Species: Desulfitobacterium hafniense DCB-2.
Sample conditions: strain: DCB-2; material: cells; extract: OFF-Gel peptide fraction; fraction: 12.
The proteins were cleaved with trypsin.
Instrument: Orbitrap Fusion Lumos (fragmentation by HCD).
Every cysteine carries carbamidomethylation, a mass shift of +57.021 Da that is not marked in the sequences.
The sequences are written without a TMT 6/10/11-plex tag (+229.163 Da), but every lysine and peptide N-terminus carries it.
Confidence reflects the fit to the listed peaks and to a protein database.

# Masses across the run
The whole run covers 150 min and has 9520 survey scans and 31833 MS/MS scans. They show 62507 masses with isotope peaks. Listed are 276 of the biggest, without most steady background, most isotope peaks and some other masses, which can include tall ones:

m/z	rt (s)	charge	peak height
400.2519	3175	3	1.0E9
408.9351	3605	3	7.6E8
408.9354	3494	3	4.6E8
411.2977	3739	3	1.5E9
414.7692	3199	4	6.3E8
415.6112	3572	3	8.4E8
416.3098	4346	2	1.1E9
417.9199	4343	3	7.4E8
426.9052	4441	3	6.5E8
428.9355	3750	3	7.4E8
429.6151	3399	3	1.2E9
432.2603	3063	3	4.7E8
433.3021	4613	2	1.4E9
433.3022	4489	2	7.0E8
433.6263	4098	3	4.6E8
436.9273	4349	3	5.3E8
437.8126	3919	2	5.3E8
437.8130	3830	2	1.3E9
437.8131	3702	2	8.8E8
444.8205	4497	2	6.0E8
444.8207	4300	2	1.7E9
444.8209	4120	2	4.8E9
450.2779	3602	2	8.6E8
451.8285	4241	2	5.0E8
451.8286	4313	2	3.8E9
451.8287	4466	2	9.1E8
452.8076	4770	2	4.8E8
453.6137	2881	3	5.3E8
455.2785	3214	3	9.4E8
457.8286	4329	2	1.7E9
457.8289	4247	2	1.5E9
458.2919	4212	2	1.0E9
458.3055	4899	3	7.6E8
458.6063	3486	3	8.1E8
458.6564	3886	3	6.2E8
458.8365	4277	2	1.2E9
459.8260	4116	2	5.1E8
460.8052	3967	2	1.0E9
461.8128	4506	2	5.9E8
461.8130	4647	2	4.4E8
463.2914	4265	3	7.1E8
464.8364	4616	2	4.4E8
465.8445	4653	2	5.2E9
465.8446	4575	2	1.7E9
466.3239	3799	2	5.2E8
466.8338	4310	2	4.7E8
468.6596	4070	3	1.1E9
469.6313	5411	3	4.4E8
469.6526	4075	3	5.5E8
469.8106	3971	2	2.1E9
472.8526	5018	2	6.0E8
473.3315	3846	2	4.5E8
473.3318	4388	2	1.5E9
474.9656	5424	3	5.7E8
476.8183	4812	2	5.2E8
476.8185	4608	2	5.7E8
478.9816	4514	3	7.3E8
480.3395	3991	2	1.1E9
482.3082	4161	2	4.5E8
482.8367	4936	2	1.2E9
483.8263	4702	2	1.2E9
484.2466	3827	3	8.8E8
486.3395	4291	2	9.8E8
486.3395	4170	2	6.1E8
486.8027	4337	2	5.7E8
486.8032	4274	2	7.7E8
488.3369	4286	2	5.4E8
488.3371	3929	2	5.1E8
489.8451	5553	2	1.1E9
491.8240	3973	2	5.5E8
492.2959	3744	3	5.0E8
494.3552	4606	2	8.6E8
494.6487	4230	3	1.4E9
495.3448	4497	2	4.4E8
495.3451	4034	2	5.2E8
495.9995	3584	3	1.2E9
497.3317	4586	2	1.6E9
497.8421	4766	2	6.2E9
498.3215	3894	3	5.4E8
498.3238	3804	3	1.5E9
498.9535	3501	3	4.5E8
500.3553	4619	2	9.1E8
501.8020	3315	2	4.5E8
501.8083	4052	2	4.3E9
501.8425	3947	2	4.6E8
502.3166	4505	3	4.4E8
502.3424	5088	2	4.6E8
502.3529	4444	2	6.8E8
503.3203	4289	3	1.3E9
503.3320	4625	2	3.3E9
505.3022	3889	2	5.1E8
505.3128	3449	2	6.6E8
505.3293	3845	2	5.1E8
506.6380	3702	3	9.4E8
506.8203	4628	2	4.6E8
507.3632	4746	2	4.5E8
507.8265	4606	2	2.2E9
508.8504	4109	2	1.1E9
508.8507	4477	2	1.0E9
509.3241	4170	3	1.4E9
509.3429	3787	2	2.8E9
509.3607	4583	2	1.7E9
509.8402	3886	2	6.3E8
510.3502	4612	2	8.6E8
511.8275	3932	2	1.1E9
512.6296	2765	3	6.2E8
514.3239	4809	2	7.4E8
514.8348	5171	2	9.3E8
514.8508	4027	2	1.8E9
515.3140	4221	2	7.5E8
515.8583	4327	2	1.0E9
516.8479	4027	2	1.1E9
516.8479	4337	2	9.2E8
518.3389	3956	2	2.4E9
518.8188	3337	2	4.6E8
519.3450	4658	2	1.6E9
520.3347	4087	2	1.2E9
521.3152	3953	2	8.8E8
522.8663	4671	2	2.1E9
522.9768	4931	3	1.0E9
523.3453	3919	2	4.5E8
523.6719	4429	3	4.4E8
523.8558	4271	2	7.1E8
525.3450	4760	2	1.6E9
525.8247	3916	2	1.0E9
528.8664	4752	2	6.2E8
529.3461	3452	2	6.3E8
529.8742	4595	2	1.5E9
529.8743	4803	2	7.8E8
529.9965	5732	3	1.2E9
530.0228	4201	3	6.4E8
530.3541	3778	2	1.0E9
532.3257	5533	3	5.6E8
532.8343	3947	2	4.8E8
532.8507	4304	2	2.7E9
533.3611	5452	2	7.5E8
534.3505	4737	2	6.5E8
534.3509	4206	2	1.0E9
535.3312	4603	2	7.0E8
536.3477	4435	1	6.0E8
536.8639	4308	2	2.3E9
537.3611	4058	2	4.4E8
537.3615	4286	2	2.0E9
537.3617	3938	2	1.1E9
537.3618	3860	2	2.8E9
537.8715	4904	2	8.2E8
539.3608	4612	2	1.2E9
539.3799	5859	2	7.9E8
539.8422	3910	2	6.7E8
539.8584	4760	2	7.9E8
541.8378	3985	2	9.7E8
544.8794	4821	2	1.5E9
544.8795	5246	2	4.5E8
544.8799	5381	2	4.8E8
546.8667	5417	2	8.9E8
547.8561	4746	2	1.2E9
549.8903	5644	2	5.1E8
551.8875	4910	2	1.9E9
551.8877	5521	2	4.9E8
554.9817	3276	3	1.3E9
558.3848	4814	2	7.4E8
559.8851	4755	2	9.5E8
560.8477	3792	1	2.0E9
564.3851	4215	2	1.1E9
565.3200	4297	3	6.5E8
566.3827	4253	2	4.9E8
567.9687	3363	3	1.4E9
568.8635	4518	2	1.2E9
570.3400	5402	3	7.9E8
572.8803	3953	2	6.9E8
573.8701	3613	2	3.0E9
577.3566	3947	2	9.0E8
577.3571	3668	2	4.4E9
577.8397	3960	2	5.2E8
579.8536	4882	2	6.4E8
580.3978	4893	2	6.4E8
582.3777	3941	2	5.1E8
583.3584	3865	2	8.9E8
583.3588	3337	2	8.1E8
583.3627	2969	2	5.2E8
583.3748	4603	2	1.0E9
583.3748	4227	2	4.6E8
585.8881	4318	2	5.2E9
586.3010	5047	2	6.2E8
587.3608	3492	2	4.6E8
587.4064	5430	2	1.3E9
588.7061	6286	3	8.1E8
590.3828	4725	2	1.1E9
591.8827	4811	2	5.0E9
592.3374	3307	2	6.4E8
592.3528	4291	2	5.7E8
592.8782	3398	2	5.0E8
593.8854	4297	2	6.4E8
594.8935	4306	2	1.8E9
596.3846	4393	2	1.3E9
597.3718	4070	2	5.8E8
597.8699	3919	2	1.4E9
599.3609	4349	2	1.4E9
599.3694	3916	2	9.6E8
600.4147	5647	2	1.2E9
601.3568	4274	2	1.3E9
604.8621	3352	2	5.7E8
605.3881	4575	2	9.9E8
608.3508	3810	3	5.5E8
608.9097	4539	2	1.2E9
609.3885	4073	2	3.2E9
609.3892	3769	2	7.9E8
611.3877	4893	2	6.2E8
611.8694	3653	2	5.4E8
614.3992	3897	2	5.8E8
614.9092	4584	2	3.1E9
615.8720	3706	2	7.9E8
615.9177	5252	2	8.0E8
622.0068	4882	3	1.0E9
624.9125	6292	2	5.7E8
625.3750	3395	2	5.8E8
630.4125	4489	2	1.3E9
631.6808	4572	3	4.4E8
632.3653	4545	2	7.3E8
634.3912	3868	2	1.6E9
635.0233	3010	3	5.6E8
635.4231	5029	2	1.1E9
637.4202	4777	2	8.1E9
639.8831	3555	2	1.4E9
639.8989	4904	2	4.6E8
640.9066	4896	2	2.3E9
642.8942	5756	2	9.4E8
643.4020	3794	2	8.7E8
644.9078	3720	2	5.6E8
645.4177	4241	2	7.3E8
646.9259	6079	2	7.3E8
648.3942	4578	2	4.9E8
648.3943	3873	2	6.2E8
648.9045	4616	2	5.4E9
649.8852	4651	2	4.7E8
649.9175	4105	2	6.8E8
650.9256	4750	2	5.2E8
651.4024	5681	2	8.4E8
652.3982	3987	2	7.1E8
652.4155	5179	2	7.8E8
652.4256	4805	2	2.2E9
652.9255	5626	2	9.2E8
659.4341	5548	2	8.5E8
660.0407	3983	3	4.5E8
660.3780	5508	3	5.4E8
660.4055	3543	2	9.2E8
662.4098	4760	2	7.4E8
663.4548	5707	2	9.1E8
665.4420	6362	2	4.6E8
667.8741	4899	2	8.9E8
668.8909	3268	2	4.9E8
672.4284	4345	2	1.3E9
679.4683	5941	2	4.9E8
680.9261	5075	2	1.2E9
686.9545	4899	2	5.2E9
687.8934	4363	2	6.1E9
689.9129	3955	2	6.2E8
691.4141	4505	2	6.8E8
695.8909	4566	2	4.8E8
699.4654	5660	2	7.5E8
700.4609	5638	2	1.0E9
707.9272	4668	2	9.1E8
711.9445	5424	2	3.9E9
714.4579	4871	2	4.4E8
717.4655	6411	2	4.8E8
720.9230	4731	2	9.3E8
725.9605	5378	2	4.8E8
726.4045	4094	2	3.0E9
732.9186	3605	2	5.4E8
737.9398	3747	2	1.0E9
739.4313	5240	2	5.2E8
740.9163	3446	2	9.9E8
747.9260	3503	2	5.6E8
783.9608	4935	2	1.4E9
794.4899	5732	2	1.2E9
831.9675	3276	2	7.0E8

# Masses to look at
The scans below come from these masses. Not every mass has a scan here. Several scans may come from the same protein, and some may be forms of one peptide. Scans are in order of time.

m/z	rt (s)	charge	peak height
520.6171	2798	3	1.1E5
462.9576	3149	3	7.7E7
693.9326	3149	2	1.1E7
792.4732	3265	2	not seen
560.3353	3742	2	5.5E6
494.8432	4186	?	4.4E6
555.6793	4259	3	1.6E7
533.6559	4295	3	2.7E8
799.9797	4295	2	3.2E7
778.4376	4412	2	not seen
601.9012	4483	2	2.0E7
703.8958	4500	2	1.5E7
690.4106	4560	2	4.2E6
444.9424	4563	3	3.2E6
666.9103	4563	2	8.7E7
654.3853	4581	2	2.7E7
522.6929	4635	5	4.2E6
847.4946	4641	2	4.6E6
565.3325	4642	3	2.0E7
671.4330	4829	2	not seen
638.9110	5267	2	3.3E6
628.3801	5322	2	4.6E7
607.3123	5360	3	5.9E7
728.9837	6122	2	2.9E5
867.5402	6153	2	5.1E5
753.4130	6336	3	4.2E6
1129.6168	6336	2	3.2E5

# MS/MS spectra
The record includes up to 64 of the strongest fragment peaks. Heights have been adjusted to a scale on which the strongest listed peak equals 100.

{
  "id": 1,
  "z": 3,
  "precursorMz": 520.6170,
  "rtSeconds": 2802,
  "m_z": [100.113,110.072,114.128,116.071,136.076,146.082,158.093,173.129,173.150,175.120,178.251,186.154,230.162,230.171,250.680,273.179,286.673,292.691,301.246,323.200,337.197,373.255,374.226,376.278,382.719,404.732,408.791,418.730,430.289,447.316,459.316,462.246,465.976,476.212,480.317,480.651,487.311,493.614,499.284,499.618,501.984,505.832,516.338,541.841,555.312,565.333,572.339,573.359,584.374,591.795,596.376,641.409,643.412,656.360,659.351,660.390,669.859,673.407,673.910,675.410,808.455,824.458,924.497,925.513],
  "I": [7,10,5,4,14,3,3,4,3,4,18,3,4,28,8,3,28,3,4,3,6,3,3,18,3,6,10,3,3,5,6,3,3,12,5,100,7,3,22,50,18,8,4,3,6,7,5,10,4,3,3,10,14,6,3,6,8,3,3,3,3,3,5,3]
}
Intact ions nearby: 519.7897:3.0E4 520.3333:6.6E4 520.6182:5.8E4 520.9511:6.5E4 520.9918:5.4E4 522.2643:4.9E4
Identified fragments: 376.278 -> y1 | 572.339 -> b3 | 286.673 -> b3 2+ | 337.197 -> b4 2+ | 418.730 -> b5 2+ | 462.246 -> b6 2+ | 459.316 -> y2-CH4SO | 516.338 -> y3-CH4SO | 573.359 -> y4-CH4SO | 660.390 -> y5-CH4SO | 555.312 -> b3-NH3 | 656.360 -> b4-NH3 | 499.284 -> prec-CH4SO 3+ | 136.076 -> imm. Y | 230.171 -> tag ion
Suggested sequence: RADTYSGGM(ox)K
Reliability: likely
Protein: ABC transporter related (Dhaf_1683, B8FPR5), if the peptide is right

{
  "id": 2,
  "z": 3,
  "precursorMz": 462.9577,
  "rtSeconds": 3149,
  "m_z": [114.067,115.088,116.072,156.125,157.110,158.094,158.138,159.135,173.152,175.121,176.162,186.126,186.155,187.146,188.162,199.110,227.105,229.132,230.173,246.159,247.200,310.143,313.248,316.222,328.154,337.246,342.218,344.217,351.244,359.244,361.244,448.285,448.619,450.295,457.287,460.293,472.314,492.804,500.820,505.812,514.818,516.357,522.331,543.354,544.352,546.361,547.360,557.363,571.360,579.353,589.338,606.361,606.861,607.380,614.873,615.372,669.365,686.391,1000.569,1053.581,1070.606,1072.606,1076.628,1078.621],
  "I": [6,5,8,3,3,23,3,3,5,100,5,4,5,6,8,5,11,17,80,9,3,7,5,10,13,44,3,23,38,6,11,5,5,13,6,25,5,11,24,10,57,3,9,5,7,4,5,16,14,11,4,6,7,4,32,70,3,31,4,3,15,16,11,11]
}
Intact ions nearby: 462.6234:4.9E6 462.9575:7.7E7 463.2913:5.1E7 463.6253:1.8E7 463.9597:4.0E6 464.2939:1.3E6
Identified fragments: 175.121 -> y1 | 246.159 -> y2 | 359.244 -> y3 | 460.293 -> y4 | 589.338 -> y5 | 686.391 -> y6 | 522.331 -> y7 2+ | 344.217 -> b1 | 351.244 -> b2 2+ | 514.818 -> b5 2+ | 571.360 -> b6 2+ | 157.110 -> y1-H2O | 158.094 -> y1-NH3 | 229.132 -> y2-NH3 | 342.218 -> y3-NH3 | 669.365 -> y6-NH3 | 505.812 -> b5-H2O 2+ | 316.222 -> a1 | 457.287 -> prec-NH3 3+ | 199.110 -> int. PE-CO | 227.105 -> int. PE | 310.143 -> int. PET-H2O | 328.154 -> int. PET | 230.173 -> tag ion
Suggested sequence: NKPETIAR
Reliability: near certain
Protein: Transcriptional regulator, GntR family (Dhaf_4635, B8FXN5)

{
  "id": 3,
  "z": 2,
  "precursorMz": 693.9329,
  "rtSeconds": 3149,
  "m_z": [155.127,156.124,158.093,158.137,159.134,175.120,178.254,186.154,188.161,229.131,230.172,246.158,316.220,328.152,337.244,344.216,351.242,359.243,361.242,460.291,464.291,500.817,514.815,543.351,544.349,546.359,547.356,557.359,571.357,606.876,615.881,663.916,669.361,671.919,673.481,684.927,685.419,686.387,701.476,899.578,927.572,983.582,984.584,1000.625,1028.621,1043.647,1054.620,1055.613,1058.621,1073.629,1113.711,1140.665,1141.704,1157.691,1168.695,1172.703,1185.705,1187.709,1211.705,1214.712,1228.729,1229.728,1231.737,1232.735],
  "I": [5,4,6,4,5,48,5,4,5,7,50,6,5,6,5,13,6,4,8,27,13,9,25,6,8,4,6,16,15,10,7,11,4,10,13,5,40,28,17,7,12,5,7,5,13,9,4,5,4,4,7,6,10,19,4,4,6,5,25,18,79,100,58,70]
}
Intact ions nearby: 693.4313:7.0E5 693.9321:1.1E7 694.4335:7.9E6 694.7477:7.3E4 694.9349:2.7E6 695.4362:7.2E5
The same neutral mass as scan 2, in a different charge state and at about the same time. Recurring here: that scan's b1, b5 2+, b6 2+, y1, y2, y3, y4 and y6.
Identified fragments: 175.120 -> y1 | 246.158 -> y2 | 359.243 -> y3 | 460.291 -> y4 | 686.387 -> y6 | 1043.647 -> y7 | 344.216 -> b1 | 701.476 -> b2 | 927.572 -> b4 | 464.291 -> b4 2+ | 1028.621 -> b5 | 514.815 -> b5 2+ | 1141.704 -> b6 | 571.357 -> b6 2+ | 606.876 -> b7 2+ | 158.093 -> y1-NH3 | 229.131 -> y2-NH3 | 669.361 -> y6-NH3 | 316.220 -> a1 | 673.481 -> a2 | 899.578 -> a4 | 1000.625 -> a5 | 1113.711 -> a6 | 684.927 -> prec-H2O 2+ | 685.419 -> prec-NH3 2+ | 328.152 -> int. PET | 230.172 -> tag ion
Suggested sequence: NKPETIAR
Reliability: near certain
Protein: Transcriptional regulator, GntR family (Dhaf_4635, B8FXN5)

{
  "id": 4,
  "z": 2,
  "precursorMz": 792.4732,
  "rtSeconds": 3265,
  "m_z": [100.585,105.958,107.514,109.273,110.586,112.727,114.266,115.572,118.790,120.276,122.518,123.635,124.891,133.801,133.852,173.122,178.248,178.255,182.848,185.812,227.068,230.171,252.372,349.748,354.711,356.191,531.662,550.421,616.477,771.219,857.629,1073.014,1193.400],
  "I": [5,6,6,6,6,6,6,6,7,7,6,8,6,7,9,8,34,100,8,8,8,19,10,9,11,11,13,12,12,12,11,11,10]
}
Identified fragments: none
Suggested sequence: no confident match

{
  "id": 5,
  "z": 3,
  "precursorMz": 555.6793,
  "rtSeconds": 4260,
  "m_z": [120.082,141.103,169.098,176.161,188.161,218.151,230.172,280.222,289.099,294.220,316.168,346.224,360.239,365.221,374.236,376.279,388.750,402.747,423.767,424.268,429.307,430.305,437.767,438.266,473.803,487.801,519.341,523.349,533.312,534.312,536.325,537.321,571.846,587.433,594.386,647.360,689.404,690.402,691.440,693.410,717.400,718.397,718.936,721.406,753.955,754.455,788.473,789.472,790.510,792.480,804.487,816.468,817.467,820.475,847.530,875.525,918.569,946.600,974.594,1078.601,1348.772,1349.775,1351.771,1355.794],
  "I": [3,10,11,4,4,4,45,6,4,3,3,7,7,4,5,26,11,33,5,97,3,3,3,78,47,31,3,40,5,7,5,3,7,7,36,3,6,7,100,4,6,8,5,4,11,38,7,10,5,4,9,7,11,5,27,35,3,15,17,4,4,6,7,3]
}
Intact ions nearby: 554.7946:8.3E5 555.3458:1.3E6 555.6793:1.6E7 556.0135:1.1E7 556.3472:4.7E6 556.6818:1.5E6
Identified fragments: 376.279 -> y1 | 523.349 -> y2 | 594.386 -> y3 | 691.440 -> y4 | 346.224 -> y4 2+ | 790.510 -> y5 | 918.569 -> y7 | 1078.601 -> y8 | 587.433 -> b1 | 294.220 -> b1 2+ | 374.236 -> b2 2+ | 804.487 -> b3 | 402.747 -> b3 2+ | 875.525 -> b4 | 438.266 -> b4 2+ | 974.594 -> b5 | 487.801 -> b5 2+ | 536.325 -> b6 2+ | 571.846 -> b7 2+ | 847.530 -> a4 | 946.600 -> a5 | 141.103 -> int. PA-CO | 169.098 -> int. PA | 289.099 -> int. CGA | 316.168 -> int. PAF | 120.082 -> imm. F | 230.172 -> tag ion
Suggested sequence: KCGAVPAFK
Reliability: near certain
Protein: Methionine aminopeptidase (map, B8G1Y8)

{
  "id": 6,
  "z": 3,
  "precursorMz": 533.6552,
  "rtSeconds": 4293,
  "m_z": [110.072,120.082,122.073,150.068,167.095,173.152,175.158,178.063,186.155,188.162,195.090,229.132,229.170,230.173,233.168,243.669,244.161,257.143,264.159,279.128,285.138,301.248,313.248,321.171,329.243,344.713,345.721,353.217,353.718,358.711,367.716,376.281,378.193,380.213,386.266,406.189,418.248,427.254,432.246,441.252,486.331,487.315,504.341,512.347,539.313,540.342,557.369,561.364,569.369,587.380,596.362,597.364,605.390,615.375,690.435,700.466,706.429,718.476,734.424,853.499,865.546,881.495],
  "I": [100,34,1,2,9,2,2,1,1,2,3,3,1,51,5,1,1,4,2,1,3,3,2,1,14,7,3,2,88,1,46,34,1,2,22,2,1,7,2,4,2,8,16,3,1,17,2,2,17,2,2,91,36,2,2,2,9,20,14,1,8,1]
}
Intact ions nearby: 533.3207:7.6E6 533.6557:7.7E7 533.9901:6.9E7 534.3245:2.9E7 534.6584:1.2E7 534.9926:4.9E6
Identified fragments: 376.281 -> y1 | 504.341 -> y2 | 605.390 -> y3 | 718.476 -> y4 | 865.546 -> y5 | 329.243 -> b1 | 386.266 -> b2 | 540.342 -> b4 | 597.364 -> b5 | 734.424 -> b6 | 367.716 -> b6 2+ | 881.495 -> b7 | 441.252 -> b7 2+ | 486.331 -> y2-H2O | 487.315 -> y2-NH3 | 244.161 -> y2-NH3 2+ | 587.380 -> y3-H2O | 700.466 -> y4-H2O | 358.711 -> b6-H2O 2+ | 432.246 -> b7-H2O 2+ | 539.313 -> b9-H2O 2+ | 301.248 -> a1 | 512.347 -> a4 | 569.369 -> a5 | 706.429 -> a6 | 853.499 -> a7 | 167.095 -> int. GH-CO | 195.090 -> int. GH | 257.143 -> int. HF-CO | 285.138 -> int. HF | 110.072 -> imm. H | 120.082 -> imm. F | 230.173 -> tag ion
Suggested sequence: VGPGGHFLTQK
Reliability: near certain
Protein: Glycine betaine methyltransferase (mtgB, Q24SP7)

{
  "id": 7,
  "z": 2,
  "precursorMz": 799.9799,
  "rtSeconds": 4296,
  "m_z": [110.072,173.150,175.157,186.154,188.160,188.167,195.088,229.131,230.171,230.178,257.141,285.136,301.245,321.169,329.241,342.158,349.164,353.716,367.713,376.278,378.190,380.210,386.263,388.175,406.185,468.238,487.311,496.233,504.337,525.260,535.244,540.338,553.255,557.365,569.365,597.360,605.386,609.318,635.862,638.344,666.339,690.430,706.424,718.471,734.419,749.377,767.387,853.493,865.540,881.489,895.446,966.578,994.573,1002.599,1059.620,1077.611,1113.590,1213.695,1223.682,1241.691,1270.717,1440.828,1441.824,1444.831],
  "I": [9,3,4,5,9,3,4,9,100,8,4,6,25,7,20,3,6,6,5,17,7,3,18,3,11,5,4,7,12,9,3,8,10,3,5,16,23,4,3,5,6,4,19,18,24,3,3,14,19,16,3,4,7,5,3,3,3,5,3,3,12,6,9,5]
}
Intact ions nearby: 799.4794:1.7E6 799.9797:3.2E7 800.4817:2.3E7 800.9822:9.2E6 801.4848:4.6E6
The same neutral mass as scan 6, in a different charge state and at about the same time. Recurring here: that scan's b6, b6 2+, b7, y1, y2, y3, y4 and y5.
Identified fragments: 376.278 -> y1 | 504.337 -> y2 | 605.386 -> y3 | 718.471 -> y4 | 865.540 -> y5 | 1002.599 -> y6 | 1059.620 -> y7 | 1213.695 -> y9 | 1270.717 -> y10 | 635.862 -> y10 2+ | 329.241 -> b1 | 386.263 -> b2 | 540.338 -> b4 | 597.360 -> b5 | 734.419 -> b6 | 367.713 -> b6 2+ | 881.489 -> b7 | 994.573 -> b8 | 1223.682 -> b10 | 487.311 -> y2-NH3 | 1077.611 -> b9-H2O | 301.245 -> a1 | 569.365 -> a5 | 706.424 -> a6 | 853.493 -> a7 | 966.578 -> a8 | 195.088 -> int. GH | 257.141 -> int. HF-CO | 285.136 -> int. HF | 342.158 -> int. GHF | 349.164 -> int. PGGH | 496.233 -> int. PGGHF | 609.318 -> int. PGGHFL | 110.072 -> imm. H | 230.171 -> tag ion
Suggested sequence: VGPGGHFLTQK
Reliability: near certain
Protein: Glycine betaine methyltransferase (mtgB, Q24SP7)

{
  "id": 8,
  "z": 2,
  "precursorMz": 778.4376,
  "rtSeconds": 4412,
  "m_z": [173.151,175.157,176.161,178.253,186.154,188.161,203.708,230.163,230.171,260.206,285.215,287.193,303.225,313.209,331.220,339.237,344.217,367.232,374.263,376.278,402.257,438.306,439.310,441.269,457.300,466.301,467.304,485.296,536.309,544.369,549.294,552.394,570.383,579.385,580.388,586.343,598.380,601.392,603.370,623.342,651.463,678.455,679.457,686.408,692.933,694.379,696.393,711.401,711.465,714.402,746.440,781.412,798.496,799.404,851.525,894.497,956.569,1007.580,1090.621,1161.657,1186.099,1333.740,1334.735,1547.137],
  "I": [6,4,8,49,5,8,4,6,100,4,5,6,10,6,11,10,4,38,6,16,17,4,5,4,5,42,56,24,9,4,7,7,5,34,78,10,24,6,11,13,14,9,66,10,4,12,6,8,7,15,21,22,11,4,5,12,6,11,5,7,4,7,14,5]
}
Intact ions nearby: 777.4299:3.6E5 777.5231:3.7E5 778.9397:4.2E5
Identified fragments: 376.278 -> y1 | 536.309 -> y2 | 623.342 -> y3 | 694.379 -> y4 | 781.412 -> y5 | 894.497 -> y6 | 1007.580 -> y7 | 331.220 -> b1 | 402.257 -> b2 | 549.294 -> b3 | 1090.621 -> y8-CH4SO | 1161.657 -> y9-CH4SO | 485.296 -> b3-CH4SO | 598.380 -> b4-CH4SO | 711.465 -> b5-CH4SO | 798.496 -> b6-CH4SO | 956.569 -> b8-CH4SO | 303.225 -> a1 | 374.263 -> a2 | 746.440 -> prec-CH4SO 2+ | 230.171 -> tag ion
Suggested sequence: TAM(ox)LISASCK
Reliability: near certain
Protein: Polyprenyl synthetase (Dhaf_3361, B8G2M9)

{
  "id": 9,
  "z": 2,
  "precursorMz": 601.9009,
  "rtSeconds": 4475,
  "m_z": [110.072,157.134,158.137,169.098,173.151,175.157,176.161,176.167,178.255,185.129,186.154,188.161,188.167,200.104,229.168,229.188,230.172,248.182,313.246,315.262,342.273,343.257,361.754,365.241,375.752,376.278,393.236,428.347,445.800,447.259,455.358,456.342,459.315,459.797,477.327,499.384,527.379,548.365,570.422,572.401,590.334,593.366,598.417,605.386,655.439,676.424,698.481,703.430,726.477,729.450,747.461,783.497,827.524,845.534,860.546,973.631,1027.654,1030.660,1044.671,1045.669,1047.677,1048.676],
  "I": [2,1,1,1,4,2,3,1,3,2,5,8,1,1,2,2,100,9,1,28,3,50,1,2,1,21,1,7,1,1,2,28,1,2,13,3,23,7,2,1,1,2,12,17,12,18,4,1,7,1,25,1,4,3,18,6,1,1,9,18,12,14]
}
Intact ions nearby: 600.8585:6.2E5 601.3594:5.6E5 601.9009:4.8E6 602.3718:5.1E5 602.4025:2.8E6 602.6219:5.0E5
Identified fragments: 376.278 -> y1 | 477.327 -> y2 | 548.365 -> y3 | 605.386 -> y4 | 676.424 -> y5 | 747.461 -> y6 | 860.546 -> y7 | 343.257 -> b1 | 456.342 -> b2 | 527.379 -> b3 | 598.417 -> b4 | 655.439 -> b5 | 726.477 -> b6 | 827.524 -> b7 | 459.315 -> y2-H2O | 729.450 -> y6-H2O | 315.262 -> a1 | 428.347 -> a2 | 499.384 -> a3 | 570.422 -> a4 | 698.481 -> a6 | 157.134 -> int. IA-CO | 185.129 -> int. IA | 200.104 -> int. AAG | 230.172 -> tag ion
Suggested sequence: LIAAGATK
Reliability: near certain
Protein: Methyl-accepting chemotaxis sensory transducer (Dhaf_4636, B8FXN6)

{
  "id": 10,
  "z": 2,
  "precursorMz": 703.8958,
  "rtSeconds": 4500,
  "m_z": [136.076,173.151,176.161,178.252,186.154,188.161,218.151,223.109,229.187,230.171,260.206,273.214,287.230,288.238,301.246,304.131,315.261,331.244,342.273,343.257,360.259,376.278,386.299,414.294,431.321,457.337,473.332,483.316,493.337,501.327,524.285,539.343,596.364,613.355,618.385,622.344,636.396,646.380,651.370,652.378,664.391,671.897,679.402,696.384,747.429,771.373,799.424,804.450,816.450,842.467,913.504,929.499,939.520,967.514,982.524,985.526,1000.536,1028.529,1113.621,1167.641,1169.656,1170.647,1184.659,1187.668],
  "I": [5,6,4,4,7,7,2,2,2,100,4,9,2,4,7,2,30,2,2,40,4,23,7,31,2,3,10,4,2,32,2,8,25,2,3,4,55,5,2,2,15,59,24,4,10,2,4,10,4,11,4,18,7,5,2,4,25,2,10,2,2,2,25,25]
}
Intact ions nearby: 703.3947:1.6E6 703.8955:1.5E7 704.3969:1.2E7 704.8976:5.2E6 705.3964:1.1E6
Identified fragments: 376.278 -> y1 | 539.343 -> y2 | 596.364 -> y3 | 343.257 -> b1 | 414.294 -> b2 | 501.327 -> b3 | 664.391 -> b4 | 679.402 -> y4-CH4SO | 842.467 -> y5-CH4SO | 929.499 -> y6-CH4SO | 1000.536 -> y7-CH4SO | 483.316 -> b3-H2O | 646.380 -> b4-H2O | 747.429 -> b5-CH4SO | 804.450 -> b6-CH4SO | 967.514 -> b7-CH4SO | 315.261 -> a1 | 386.299 -> a2 | 473.332 -> a3 | 636.396 -> a4 | 671.897 -> prec-CH4SO 2+ | 136.076 -> imm. Y | 230.171 -> tag ion
Suggested sequence: LASYM(ox)GYK
Reliability: near certain
Protein: Chromate transporter (Dhaf_2840, B8FXE5)

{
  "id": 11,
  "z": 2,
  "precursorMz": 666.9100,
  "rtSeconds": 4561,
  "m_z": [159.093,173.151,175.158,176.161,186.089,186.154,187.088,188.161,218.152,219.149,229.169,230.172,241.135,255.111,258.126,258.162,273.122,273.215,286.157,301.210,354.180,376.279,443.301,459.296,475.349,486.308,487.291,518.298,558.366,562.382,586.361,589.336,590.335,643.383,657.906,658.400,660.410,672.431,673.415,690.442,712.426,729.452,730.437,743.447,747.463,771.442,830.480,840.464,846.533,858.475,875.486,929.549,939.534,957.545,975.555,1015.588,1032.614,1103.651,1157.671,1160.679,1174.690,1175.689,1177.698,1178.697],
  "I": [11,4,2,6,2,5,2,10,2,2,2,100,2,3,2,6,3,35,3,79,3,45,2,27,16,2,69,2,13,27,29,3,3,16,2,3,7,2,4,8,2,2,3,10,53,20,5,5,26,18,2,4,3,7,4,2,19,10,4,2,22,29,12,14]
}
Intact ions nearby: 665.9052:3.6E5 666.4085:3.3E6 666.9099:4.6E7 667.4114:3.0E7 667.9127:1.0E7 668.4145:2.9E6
Identified fragments: 376.279 -> y1 | 475.349 -> y2 | 562.382 -> y3 | 690.442 -> y4 | 747.463 -> y5 | 846.533 -> y6 | 1032.614 -> y7 | 301.210 -> b1 | 487.291 -> b2 | 586.361 -> b3 | 643.383 -> b4 | 771.442 -> b5 | 858.475 -> b6 | 957.545 -> b7 | 672.431 -> y4-H2O | 673.415 -> y4-NH3 | 729.452 -> y5-H2O | 730.437 -> y5-NH3 | 1015.588 -> y7-NH3 | 840.464 -> b6-H2O | 939.534 -> b7-H2O | 273.215 -> a1 | 459.296 -> a2 | 558.366 -> a3 | 743.447 -> a5 | 830.480 -> a6 | 929.549 -> a7 | 657.906 -> prec-H2O 2+ | 658.400 -> prec-NH3 2+ | 186.089 -> int. GQ | 255.111 -> int. GQS-H2O | 258.162 -> int. WV-CO | 273.122 -> int. GQS | 286.157 -> int. WV | 159.093 -> imm. W | 230.172 -> tag ion
Suggested sequence: AWVGQSVK
Reliability: near certain
Protein: Deoxyribose-phosphate aldolase (deoC, B8FUK9)

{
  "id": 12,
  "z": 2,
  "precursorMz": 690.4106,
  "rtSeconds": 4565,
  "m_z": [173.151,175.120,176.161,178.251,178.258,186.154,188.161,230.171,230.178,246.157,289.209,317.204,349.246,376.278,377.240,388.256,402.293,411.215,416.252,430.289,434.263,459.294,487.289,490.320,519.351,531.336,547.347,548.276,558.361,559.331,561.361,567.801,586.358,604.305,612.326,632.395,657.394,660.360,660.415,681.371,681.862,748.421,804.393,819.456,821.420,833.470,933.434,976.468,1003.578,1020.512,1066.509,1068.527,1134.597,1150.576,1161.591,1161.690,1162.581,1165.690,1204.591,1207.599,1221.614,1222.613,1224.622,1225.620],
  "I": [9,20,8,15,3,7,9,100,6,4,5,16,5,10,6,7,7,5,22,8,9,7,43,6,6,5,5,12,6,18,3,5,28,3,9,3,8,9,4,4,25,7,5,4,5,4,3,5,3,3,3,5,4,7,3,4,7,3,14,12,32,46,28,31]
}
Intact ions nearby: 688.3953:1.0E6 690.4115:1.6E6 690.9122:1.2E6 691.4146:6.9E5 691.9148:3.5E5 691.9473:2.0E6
Identified fragments: 376.278 -> y1 | 490.320 -> y2 | 561.361 -> y3 | 632.395 -> y4 | 833.470 -> y6 | 1003.578 -> y8 | 377.240 -> b1 | 434.263 -> b2 | 547.347 -> b3 | 748.421 -> b5 | 819.456 -> b6 | 416.252 -> b2-H2O | 349.246 -> a1 | 519.351 -> a3 | 230.171 -> tag ion
Suggested sequence: FGLSNAANK
Reliability: very likely
Protein: ABC transporter related (Dhaf_1683, B8FPR5)

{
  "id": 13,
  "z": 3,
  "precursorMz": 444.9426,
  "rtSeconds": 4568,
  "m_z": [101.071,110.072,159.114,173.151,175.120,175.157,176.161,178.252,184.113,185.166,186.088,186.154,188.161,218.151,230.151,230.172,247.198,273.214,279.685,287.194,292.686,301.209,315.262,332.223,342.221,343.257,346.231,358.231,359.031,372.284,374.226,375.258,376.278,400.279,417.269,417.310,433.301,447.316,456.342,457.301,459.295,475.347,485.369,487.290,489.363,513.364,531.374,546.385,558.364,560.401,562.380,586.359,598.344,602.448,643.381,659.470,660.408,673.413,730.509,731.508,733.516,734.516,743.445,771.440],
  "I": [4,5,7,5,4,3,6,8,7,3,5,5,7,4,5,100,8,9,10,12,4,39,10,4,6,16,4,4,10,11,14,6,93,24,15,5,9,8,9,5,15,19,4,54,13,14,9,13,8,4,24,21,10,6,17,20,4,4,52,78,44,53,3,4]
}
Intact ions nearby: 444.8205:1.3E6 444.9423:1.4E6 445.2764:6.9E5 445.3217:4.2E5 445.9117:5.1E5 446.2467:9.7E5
The same neutral mass as scan 11, at another charge and at about the same time. The peaks in common include that scan's b1, b2, b3, b4, b5, y1, y2 and y3.
Identified fragments: 376.278 -> y1 | 475.347 -> y2 | 562.380 -> y3 | 301.209 -> b1 | 487.290 -> b2 | 586.359 -> b3 | 643.381 -> b4 | 771.440 -> b5 | 673.413 -> y4-NH3 | 273.214 -> a1 | 459.295 -> a2 | 558.364 -> a3 | 743.445 -> a5 | 101.071 -> imm. Q | 230.172 -> tag ion
Suggested sequence: AWVGQSVK
Reliability: near certain
Protein: Deoxyribose-phosphate aldolase (deoC, B8FUK9)

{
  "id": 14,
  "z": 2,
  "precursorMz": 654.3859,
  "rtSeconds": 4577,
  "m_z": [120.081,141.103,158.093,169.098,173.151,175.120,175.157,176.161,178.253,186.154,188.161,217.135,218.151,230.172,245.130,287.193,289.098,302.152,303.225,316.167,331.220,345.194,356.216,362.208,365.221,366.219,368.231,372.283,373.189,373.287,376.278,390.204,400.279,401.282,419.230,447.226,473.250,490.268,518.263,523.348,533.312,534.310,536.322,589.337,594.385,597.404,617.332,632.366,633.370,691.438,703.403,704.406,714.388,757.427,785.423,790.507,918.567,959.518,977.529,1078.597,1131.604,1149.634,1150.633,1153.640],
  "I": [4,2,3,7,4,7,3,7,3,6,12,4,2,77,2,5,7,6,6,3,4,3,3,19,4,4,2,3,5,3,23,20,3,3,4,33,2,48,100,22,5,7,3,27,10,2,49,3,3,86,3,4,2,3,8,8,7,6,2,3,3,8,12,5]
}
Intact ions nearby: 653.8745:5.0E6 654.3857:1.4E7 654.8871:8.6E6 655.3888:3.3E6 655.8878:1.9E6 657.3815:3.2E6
Against scan 5, this peptide measures about 357.26 Da lighter. The peaks in common include that scan's y1, y2, y3, y4, y5 and y7. Shifted by that mass: that scan's b3 to 447.226 (b2 here), b4 to 518.263 (b3 here), b5 to 617.332 (b4 here).
Identified fragments: 376.278 -> y1 | 523.348 -> y2 | 594.385 -> y3 | 691.438 -> y4 | 790.507 -> y5 | 918.567 -> y7 | 390.204 -> b1 | 447.226 -> b2 | 518.263 -> b3 | 617.332 -> b4 | 714.388 -> b5 | 785.423 -> b6 | 362.208 -> a1 | 419.230 -> a2 | 490.268 -> a3 | 589.337 -> a4 | 757.427 -> a6 | 141.103 -> int. PA-CO | 169.098 -> int. PA | 316.167 -> int. PAF | 120.081 -> imm. F | 230.172 -> tag ion
Suggested sequence: CGAVPAFK
Reliability: near certain
Protein: Methionine aminopeptidase (map, B8G1Y8)

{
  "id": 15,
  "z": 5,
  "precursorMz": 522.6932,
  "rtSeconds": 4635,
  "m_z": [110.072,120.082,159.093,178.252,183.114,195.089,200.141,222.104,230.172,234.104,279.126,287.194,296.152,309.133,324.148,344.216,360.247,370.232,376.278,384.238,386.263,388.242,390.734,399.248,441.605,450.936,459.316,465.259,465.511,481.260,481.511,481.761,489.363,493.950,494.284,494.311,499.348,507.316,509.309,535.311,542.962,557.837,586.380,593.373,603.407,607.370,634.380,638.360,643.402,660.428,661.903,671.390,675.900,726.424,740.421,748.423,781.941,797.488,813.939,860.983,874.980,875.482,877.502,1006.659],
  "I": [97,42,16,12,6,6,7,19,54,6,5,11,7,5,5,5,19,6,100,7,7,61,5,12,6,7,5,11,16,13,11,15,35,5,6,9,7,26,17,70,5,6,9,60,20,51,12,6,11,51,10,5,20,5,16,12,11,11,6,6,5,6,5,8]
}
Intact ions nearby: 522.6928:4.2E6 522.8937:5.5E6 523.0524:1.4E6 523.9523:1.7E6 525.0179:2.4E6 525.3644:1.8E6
Identified fragments: 376.278 -> y1 | 489.363 -> y2 | 603.407 -> y3 | 660.428 -> y4 | 797.488 -> y5 | 399.248 -> y5 2+ | 287.194 -> b1 | 388.242 -> b2 | 535.311 -> b3 | 634.380 -> b4 | 748.423 -> b5 | 509.309 -> b7 2+ | 557.837 -> b8 2+ | 607.370 -> b9 2+ | 675.900 -> b10 2+ | 450.936 -> b10 3+ | 740.421 -> b11 2+ | 493.950 -> b11 3+ | 813.939 -> b12 2+ | 542.962 -> b12 3+ | 586.380 -> y3-NH3 | 643.402 -> y4-NH3 | 390.734 -> y5-NH3 2+ | 370.232 -> b2-H2O | 360.247 -> a2 | 507.316 -> a3 | 195.089 -> int. HG | 296.152 -> int. WH-CO | 309.133 -> int. HGN | 324.148 -> int. WH | 384.238 -> int. NLR | 110.072 -> imm. H | 120.082 -> imm. F | 159.093 -> imm. W | 230.172 -> tag ion | 494.284 -> b11 3+ isotope
Suggested sequence: GTFVNLRPVHEM(ox)WHGNLK
Reliability: near certain
Protein: Transcriptional regulator, GntR family (Dhaf_4635, B8FXN5)

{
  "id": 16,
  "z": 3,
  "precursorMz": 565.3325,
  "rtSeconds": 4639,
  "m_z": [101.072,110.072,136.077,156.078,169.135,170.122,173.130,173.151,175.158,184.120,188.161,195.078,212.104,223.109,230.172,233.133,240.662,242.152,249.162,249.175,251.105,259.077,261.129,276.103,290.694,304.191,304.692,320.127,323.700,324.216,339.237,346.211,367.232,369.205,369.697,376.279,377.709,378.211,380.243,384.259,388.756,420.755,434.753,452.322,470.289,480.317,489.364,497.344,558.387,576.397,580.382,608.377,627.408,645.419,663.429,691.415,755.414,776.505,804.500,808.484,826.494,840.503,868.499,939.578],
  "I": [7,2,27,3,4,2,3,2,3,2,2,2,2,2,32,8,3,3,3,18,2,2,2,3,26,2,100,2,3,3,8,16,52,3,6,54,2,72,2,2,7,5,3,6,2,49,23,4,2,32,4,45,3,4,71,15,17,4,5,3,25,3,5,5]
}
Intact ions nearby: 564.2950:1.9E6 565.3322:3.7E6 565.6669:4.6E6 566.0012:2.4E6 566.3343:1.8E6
Identified fragments: 376.279 -> y1 | 489.364 -> y2 | 576.397 -> y3 | 663.429 -> y4 | 826.494 -> y5 | 939.578 -> y6 | 470.289 -> y6 2+ | 367.232 -> b1 | 184.120 -> b1 2+ | 480.317 -> b2 | 240.662 -> b2 2+ | 608.377 -> b3 | 304.692 -> b3 2+ | 755.414 -> b4 | 378.211 -> b4 2+ | 868.499 -> b5 | 434.753 -> b5 2+ | 558.387 -> y3-H2O | 645.419 -> y4-H2O | 808.484 -> y5-H2O | 691.415 -> b4-CH4SO | 369.205 -> b4-H2O 2+ | 369.697 -> b4-NH3 2+ | 804.500 -> b5-CH4SO | 339.237 -> a1 | 452.322 -> a2 | 580.382 -> a3 | 840.503 -> a5 | 223.109 -> int. YS-CO | 233.133 -> int. M(ox)L-CO | 242.152 -> int. LQ | 251.105 -> int. YS | 261.129 -> int. M(ox)L | 276.103 -> int. QM(ox) | 101.072 -> imm. Q | 110.072 -> imm. H | 136.077 -> imm. Y | 230.172 -> tag ion
Suggested sequence: HLQM(ox)LYSSIK
Reliability: near certain
Protein: Glycine betaine methyltransferase (mtgB, Q24SP7)

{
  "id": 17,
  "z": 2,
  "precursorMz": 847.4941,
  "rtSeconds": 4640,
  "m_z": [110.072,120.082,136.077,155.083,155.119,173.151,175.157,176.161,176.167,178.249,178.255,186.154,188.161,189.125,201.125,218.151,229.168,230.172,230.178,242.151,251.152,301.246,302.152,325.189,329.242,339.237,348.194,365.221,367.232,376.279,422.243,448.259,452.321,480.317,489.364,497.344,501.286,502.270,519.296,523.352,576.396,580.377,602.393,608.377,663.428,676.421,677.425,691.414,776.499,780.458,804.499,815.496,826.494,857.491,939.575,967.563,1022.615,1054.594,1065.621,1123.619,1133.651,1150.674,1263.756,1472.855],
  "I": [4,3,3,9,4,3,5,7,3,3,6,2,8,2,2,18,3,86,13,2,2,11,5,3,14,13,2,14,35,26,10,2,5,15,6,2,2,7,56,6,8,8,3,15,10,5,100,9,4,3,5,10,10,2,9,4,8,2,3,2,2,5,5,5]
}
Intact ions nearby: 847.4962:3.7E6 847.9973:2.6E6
Same neutral mass as scan 16, in a different charge state and at about the same time. The peaks in common include scan 16's b2, b3, y1, y2, y3, y4, y5 and y6.
Identified fragments: 376.279 -> y1 | 489.364 -> y2 | 576.396 -> y3 | 663.428 -> y4 | 826.494 -> y5 | 939.575 -> y6 | 367.232 -> b1 | 480.317 -> b2 | 608.377 -> b3 | 1022.615 -> y7-CH4SO | 1150.674 -> y8-CH4SO | 1263.756 -> y9-CH4SO | 691.414 -> b4-CH4SO | 804.499 -> b5-CH4SO | 967.563 -> b6-CH4SO | 1054.594 -> b7-CH4SO | 339.237 -> a1 | 452.321 -> a2 | 580.377 -> a3 | 815.496 -> prec-CH4SO 2+ | 502.270 -> int. LQM(ox)L | 110.072 -> imm. H | 136.077 -> imm. Y | 230.172 -> tag ion
Suggested sequence: HLQM(ox)LYSSIK
Reliability: near certain
Protein: Glycine betaine methyltransferase (mtgB, Q24SP7)

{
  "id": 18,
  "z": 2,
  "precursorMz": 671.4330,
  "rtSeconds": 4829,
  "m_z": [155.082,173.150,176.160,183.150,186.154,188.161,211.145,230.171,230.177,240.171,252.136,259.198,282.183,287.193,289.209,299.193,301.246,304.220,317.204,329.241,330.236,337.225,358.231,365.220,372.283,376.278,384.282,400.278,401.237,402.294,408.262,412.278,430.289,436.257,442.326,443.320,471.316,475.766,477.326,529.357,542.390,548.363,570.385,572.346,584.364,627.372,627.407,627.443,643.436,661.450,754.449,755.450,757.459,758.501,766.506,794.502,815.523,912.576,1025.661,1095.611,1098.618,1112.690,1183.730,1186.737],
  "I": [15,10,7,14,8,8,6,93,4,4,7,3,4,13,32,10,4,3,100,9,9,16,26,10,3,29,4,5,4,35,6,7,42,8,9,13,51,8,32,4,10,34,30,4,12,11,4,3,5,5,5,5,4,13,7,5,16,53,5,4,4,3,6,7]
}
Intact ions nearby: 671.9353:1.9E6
Identified fragments: 376.278 -> y1 | 477.326 -> y2 | 548.363 -> y3 | 661.450 -> y4 | 758.501 -> y5 | 815.523 -> y6 | 408.262 -> y6 2+ | 912.576 -> y7 | 1025.661 -> y8 | 317.204 -> b1 | 430.289 -> b2 | 584.364 -> b4 | 794.502 -> b6 | 643.436 -> y4-H2O | 412.278 -> b2-H2O | 289.209 -> a1 | 402.294 -> a2 | 766.506 -> a6 | 155.082 -> int. PG | 183.150 -> int. LP-CO | 211.145 -> int. LP | 252.136 -> int. PGP | 282.183 -> int. PIA | 365.220 -> int. LPGP | 436.257 -> int. PGPIA | 230.171 -> tag ion
Suggested sequence: SLPGPIATK
Reliability: near certain
Protein: Chromate transporter (Dhaf_2840, B8FXE5)

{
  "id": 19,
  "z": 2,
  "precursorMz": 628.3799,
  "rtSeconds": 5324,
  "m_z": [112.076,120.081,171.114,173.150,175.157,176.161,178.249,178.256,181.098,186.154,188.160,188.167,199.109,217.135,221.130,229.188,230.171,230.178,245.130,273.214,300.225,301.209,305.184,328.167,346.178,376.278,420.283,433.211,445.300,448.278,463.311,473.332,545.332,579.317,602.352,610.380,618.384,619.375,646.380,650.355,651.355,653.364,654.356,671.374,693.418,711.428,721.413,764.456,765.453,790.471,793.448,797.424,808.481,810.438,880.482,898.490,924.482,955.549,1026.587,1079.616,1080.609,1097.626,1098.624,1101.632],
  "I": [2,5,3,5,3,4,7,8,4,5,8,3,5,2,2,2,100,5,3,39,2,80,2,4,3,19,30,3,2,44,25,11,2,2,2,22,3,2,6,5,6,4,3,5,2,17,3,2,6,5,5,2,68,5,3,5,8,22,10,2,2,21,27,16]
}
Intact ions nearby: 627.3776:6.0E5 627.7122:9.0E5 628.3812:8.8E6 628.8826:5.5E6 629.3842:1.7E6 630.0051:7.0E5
Identified fragments: 376.278 -> y1 | 463.311 -> y2 | 610.380 -> y3 | 711.428 -> y4 | 808.481 -> y5 | 955.549 -> y6 | 301.209 -> b1 | 448.278 -> b2 | 545.332 -> b3 | 646.380 -> b4 | 793.448 -> b5 | 880.482 -> b6 | 445.300 -> y2-H2O | 693.418 -> y4-H2O | 790.471 -> y5-H2O | 273.214 -> a1 | 420.283 -> a2 | 618.384 -> a4 | 765.453 -> a5 | 619.375 -> prec-H2O 2+ | 171.114 -> int. PT-CO | 181.098 -> int. PT-H2O | 199.109 -> int. PT | 217.135 -> int. FP-CO | 245.130 -> int. FP | 328.167 -> int. FPT-H2O | 346.178 -> int. FPT | 433.211 -> int. PTFS | 120.081 -> imm. F | 230.171 -> tag ion
Suggested sequence: AFPTFSK
Reliability: near certain
Protein: Phosphopentomutase (deoB, B8FPN5)

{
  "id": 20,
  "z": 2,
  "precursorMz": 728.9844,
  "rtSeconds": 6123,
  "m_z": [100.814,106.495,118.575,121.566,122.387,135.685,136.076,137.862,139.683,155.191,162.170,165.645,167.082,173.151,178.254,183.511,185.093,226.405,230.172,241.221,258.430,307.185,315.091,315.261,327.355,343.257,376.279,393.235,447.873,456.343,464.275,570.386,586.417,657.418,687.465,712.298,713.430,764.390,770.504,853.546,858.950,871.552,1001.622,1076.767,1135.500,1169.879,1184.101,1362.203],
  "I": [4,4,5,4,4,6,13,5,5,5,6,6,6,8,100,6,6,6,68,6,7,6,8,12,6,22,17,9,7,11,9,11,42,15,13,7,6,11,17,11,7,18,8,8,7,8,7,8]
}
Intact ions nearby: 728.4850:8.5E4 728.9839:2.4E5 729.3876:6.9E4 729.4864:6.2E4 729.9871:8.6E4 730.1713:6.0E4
Identified fragments: 376.279 -> y1 | 586.417 -> y3 | 687.465 -> y4 | 1001.622 -> y7 | 343.257 -> b1 | 456.343 -> b2 | 570.386 -> b3 | 657.418 -> b4 | 770.504 -> b5 | 871.552 -> b6 | 853.546 -> b6-H2O | 315.261 -> a1 | 230.172 -> tag ion
Suggested sequence: LINSLTPLK
Reliability: near certain
Protein: Glycine betaine methyltransferase (mtgB, Q24SP7)

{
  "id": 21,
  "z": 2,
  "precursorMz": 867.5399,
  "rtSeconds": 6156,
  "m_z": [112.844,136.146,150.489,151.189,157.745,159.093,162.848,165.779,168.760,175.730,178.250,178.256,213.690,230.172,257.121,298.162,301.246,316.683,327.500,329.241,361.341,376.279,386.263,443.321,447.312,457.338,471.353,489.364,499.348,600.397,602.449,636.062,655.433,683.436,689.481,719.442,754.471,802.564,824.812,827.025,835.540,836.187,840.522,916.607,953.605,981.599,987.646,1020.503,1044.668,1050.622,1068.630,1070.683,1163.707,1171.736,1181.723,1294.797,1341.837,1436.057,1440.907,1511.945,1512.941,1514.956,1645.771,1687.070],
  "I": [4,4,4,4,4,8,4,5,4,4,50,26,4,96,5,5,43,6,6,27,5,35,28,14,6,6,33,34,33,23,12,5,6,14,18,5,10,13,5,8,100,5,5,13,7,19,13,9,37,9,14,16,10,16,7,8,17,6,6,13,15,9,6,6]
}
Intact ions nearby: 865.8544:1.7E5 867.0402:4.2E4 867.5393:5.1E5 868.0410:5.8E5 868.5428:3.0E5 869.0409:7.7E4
Identified fragments: 376.279 -> y1 | 489.364 -> y2 | 602.449 -> y3 | 689.481 -> y4 | 802.564 -> y5 | 916.607 -> y6 | 987.646 -> y7 | 329.241 -> b1 | 386.263 -> b2 | 499.348 -> b3 | 600.397 -> b4 | 1070.683 -> y8-CH4SO | 1171.736 -> y9-CH4SO | 1341.837 -> y11-CH4SO | 683.436 -> b5-CH4SO | 754.471 -> b6-CH4SO | 981.599 -> b8-CH4SO | 1068.630 -> b9-CH4SO | 1181.723 -> b10-CH4SO | 1294.797 -> b11-CH4SO | 301.246 -> a1 | 471.353 -> a3 | 835.540 -> prec-CH4SO 2+ | 230.172 -> tag ion
Suggested sequence: VGITM(ox)ANLSILK
Reliability: near certain
Protein: Transcriptional regulator, XRE family (Dhaf_4238, B8FUH5)

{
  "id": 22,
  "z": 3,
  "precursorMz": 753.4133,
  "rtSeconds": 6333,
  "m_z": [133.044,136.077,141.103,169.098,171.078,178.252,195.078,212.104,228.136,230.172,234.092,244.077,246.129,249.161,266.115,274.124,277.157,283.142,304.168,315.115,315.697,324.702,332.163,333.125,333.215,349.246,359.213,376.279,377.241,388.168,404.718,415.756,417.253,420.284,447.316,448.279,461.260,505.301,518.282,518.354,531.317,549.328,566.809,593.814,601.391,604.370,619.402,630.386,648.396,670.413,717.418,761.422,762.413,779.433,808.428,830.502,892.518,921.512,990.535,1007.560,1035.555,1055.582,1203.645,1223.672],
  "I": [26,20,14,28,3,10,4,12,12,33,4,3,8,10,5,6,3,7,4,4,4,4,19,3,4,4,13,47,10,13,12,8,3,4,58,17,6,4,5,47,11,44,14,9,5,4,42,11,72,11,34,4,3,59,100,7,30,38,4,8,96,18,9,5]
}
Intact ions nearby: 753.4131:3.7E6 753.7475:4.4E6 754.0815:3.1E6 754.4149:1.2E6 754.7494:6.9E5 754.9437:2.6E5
Identified fragments: 376.279 -> y1 | 447.316 -> y2 | 518.354 -> y3 | 619.402 -> y4 | 779.433 -> y5 | 892.518 -> y6 | 1055.582 -> y7 | 1223.672 -> y9 | 377.241 -> b1 | 448.279 -> b2 | 549.328 -> b3 | 648.396 -> b4 | 808.428 -> b5 | 921.512 -> b6 | 1035.555 -> b7 | 1203.645 -> b9 | 601.391 -> y4-H2O | 761.422 -> y5-H2O | 762.413 -> y5-NH3 | 531.317 -> b3-H2O | 630.386 -> b4-H2O | 349.246 -> a1 | 420.284 -> a2 | 1007.560 -> a7 | 141.103 -> int. PA-CO | 169.098 -> int. PA | 212.104 -> int. NP | 228.136 -> int. IN | 246.129 -> int. CI-CO | 249.161 -> int. YI-CO | 274.124 -> int. CI | 277.157 -> int. YI | 283.142 -> int. NPA | 315.115 -> int. CTA-H2O | 332.163 -> int. PAY | 333.125 -> int. CTA | 388.168 -> int. CIN | 133.044 -> imm. C(cam) | 136.077 -> imm. Y | 230.172 -> tag ion
Suggested sequence: FATVCINPAYICTAAK
Reliability: near certain
Protein: Deoxyribose-phosphate aldolase (deoC, B8FUK9)

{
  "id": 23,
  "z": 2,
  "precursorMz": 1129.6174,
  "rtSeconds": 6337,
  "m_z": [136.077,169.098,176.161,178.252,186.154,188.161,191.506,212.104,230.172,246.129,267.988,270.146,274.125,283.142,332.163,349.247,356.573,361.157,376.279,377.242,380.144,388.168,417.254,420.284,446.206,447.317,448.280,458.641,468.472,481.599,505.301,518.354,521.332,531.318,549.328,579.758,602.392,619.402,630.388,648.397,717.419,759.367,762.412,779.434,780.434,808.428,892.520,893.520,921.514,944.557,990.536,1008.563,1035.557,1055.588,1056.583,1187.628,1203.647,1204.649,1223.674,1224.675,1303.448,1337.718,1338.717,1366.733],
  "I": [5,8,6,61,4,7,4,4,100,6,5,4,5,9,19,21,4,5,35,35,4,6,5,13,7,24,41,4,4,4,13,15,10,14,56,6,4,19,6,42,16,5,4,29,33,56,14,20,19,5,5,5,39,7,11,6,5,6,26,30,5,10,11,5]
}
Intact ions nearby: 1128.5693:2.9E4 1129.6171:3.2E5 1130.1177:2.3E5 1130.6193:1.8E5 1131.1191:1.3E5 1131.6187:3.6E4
Same neutral mass as scan 22, at another charge and at about the same time. The peaks in common include that scan's y1, y2, y3, y4, y5, y6, y7 and y9.
Identified fragments: 376.279 -> y1 | 447.317 -> y2 | 518.354 -> y3 | 619.402 -> y4 | 779.434 -> y5 | 892.520 -> y6 | 1055.588 -> y7 | 1223.674 -> y9 | 1337.718 -> y10 | 377.242 -> b1 | 448.280 -> b2 | 549.328 -> b3 | 648.397 -> b4 | 808.428 -> b5 | 921.514 -> b6 | 1035.557 -> b7 | 1203.647 -> b9 | 762.412 -> y5-NH3 | 531.318 -> b3-H2O | 630.388 -> b4-H2O | 349.247 -> a1 | 420.284 -> a2 | 521.332 -> a3 | 780.434 -> a5 | 893.520 -> a6 | 169.098 -> int. PA | 212.104 -> int. NP | 246.129 -> int. CI-CO | 274.125 -> int. CI | 283.142 -> int. NPA | 332.163 -> int. PAY | 361.157 -> int. TVC | 388.168 -> int. CIN | 446.206 -> int. NPAY | 136.077 -> imm. Y | 230.172 -> tag ion | 1204.649 -> b9 isotope | 1224.675 -> y9 isotope | 1338.717 -> y10 isotope
Suggested sequence: FATVCINPAYICTAAK
Reliability: near certain
Protein: Deoxyribose-phosphate aldolase (deoC, B8FUK9)

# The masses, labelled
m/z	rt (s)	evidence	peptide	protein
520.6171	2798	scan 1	RADTYSGGM(ox)K (uncertain)	ABC transporter related (B8FPR5), if the peptide is right
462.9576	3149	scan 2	NKPETIAR	Transcriptional regulator, GntR family (B8FXN5)
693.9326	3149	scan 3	NKPETIAR	Transcriptional regulator, GntR family (B8FXN5)
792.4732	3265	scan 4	unassigned	-
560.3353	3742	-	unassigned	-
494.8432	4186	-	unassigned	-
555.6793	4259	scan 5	KCGAVPAFK	map
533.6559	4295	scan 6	VGPGGHFLTQK	mtgB
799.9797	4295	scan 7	VGPGGHFLTQK	mtgB
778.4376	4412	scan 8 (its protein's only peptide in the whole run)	TAM(ox)LISASCK	Polyprenyl synthetase (B8G2M9) (rests on one peptide)
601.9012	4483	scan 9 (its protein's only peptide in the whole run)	LIAAGATK	Methyl-accepting chemotaxis sensory transducer (B8FXN6) (rests on one peptide)
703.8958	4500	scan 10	LASYM(ox)GYK	Chromate transporter (B8FXE5)
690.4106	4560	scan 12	FGLSNAANK	ABC transporter related (B8FPR5)
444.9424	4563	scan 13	AWVGQSVK	deoC
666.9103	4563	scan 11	AWVGQSVK	deoC
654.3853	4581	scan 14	CGAVPAFK	map
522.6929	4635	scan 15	GTFVNLRPVHEM(ox)WHGNLK	Transcriptional regulator, GntR family (B8FXN5)
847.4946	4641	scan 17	HLQM(ox)LYSSIK	mtgB
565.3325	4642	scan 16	HLQM(ox)LYSSIK	mtgB
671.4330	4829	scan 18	SLPGPIATK	Chromate transporter (B8FXE5)
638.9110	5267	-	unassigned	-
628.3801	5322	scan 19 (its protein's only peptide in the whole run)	AFPTFSK	deoB (rests on one peptide)
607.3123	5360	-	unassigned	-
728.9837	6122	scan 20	LINSLTPLK	mtgB
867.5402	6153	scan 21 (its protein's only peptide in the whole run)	VGITM(ox)ANLSILK	Transcriptional regulator, XRE family (B8FUH5) (rests on one peptide)
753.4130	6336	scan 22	FATVCINPAYICTAAK	deoC
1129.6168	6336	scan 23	FATVCINPAYICTAAK	deoC

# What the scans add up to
- Scans 2, 3 and 15: 2 peptides of Transcriptional regulator, GntR family (Dhaf_4635, B8FXN5). These scans cover residues 69-86 and 110-117 of its 250 residues.
- Scans 5 and 14: 2 peptides of Methionine aminopeptidase (map, B8G1Y8). These scans cover residues 50-58 of its 248 residues.
- Scans 6, 7, 16, 17 and 20: 3 peptides of Glycine betaine methyltransferase (mtgB, Q24SP7). These scans cover residues 149-158, 200-208 and 396-406 of its 479 residues.
- Scans 10 and 18: 2 peptides of Chromate transporter (Dhaf_2840, B8FXE5). These scans cover residues 55-71 of its 180 residues.
- Scans 11, 13, 22 and 23: 2 peptides of Deoxyribose-phosphate aldolase (deoC, B8FUK9). These scans cover residues 36-51 and 176-183 of its 218 residues.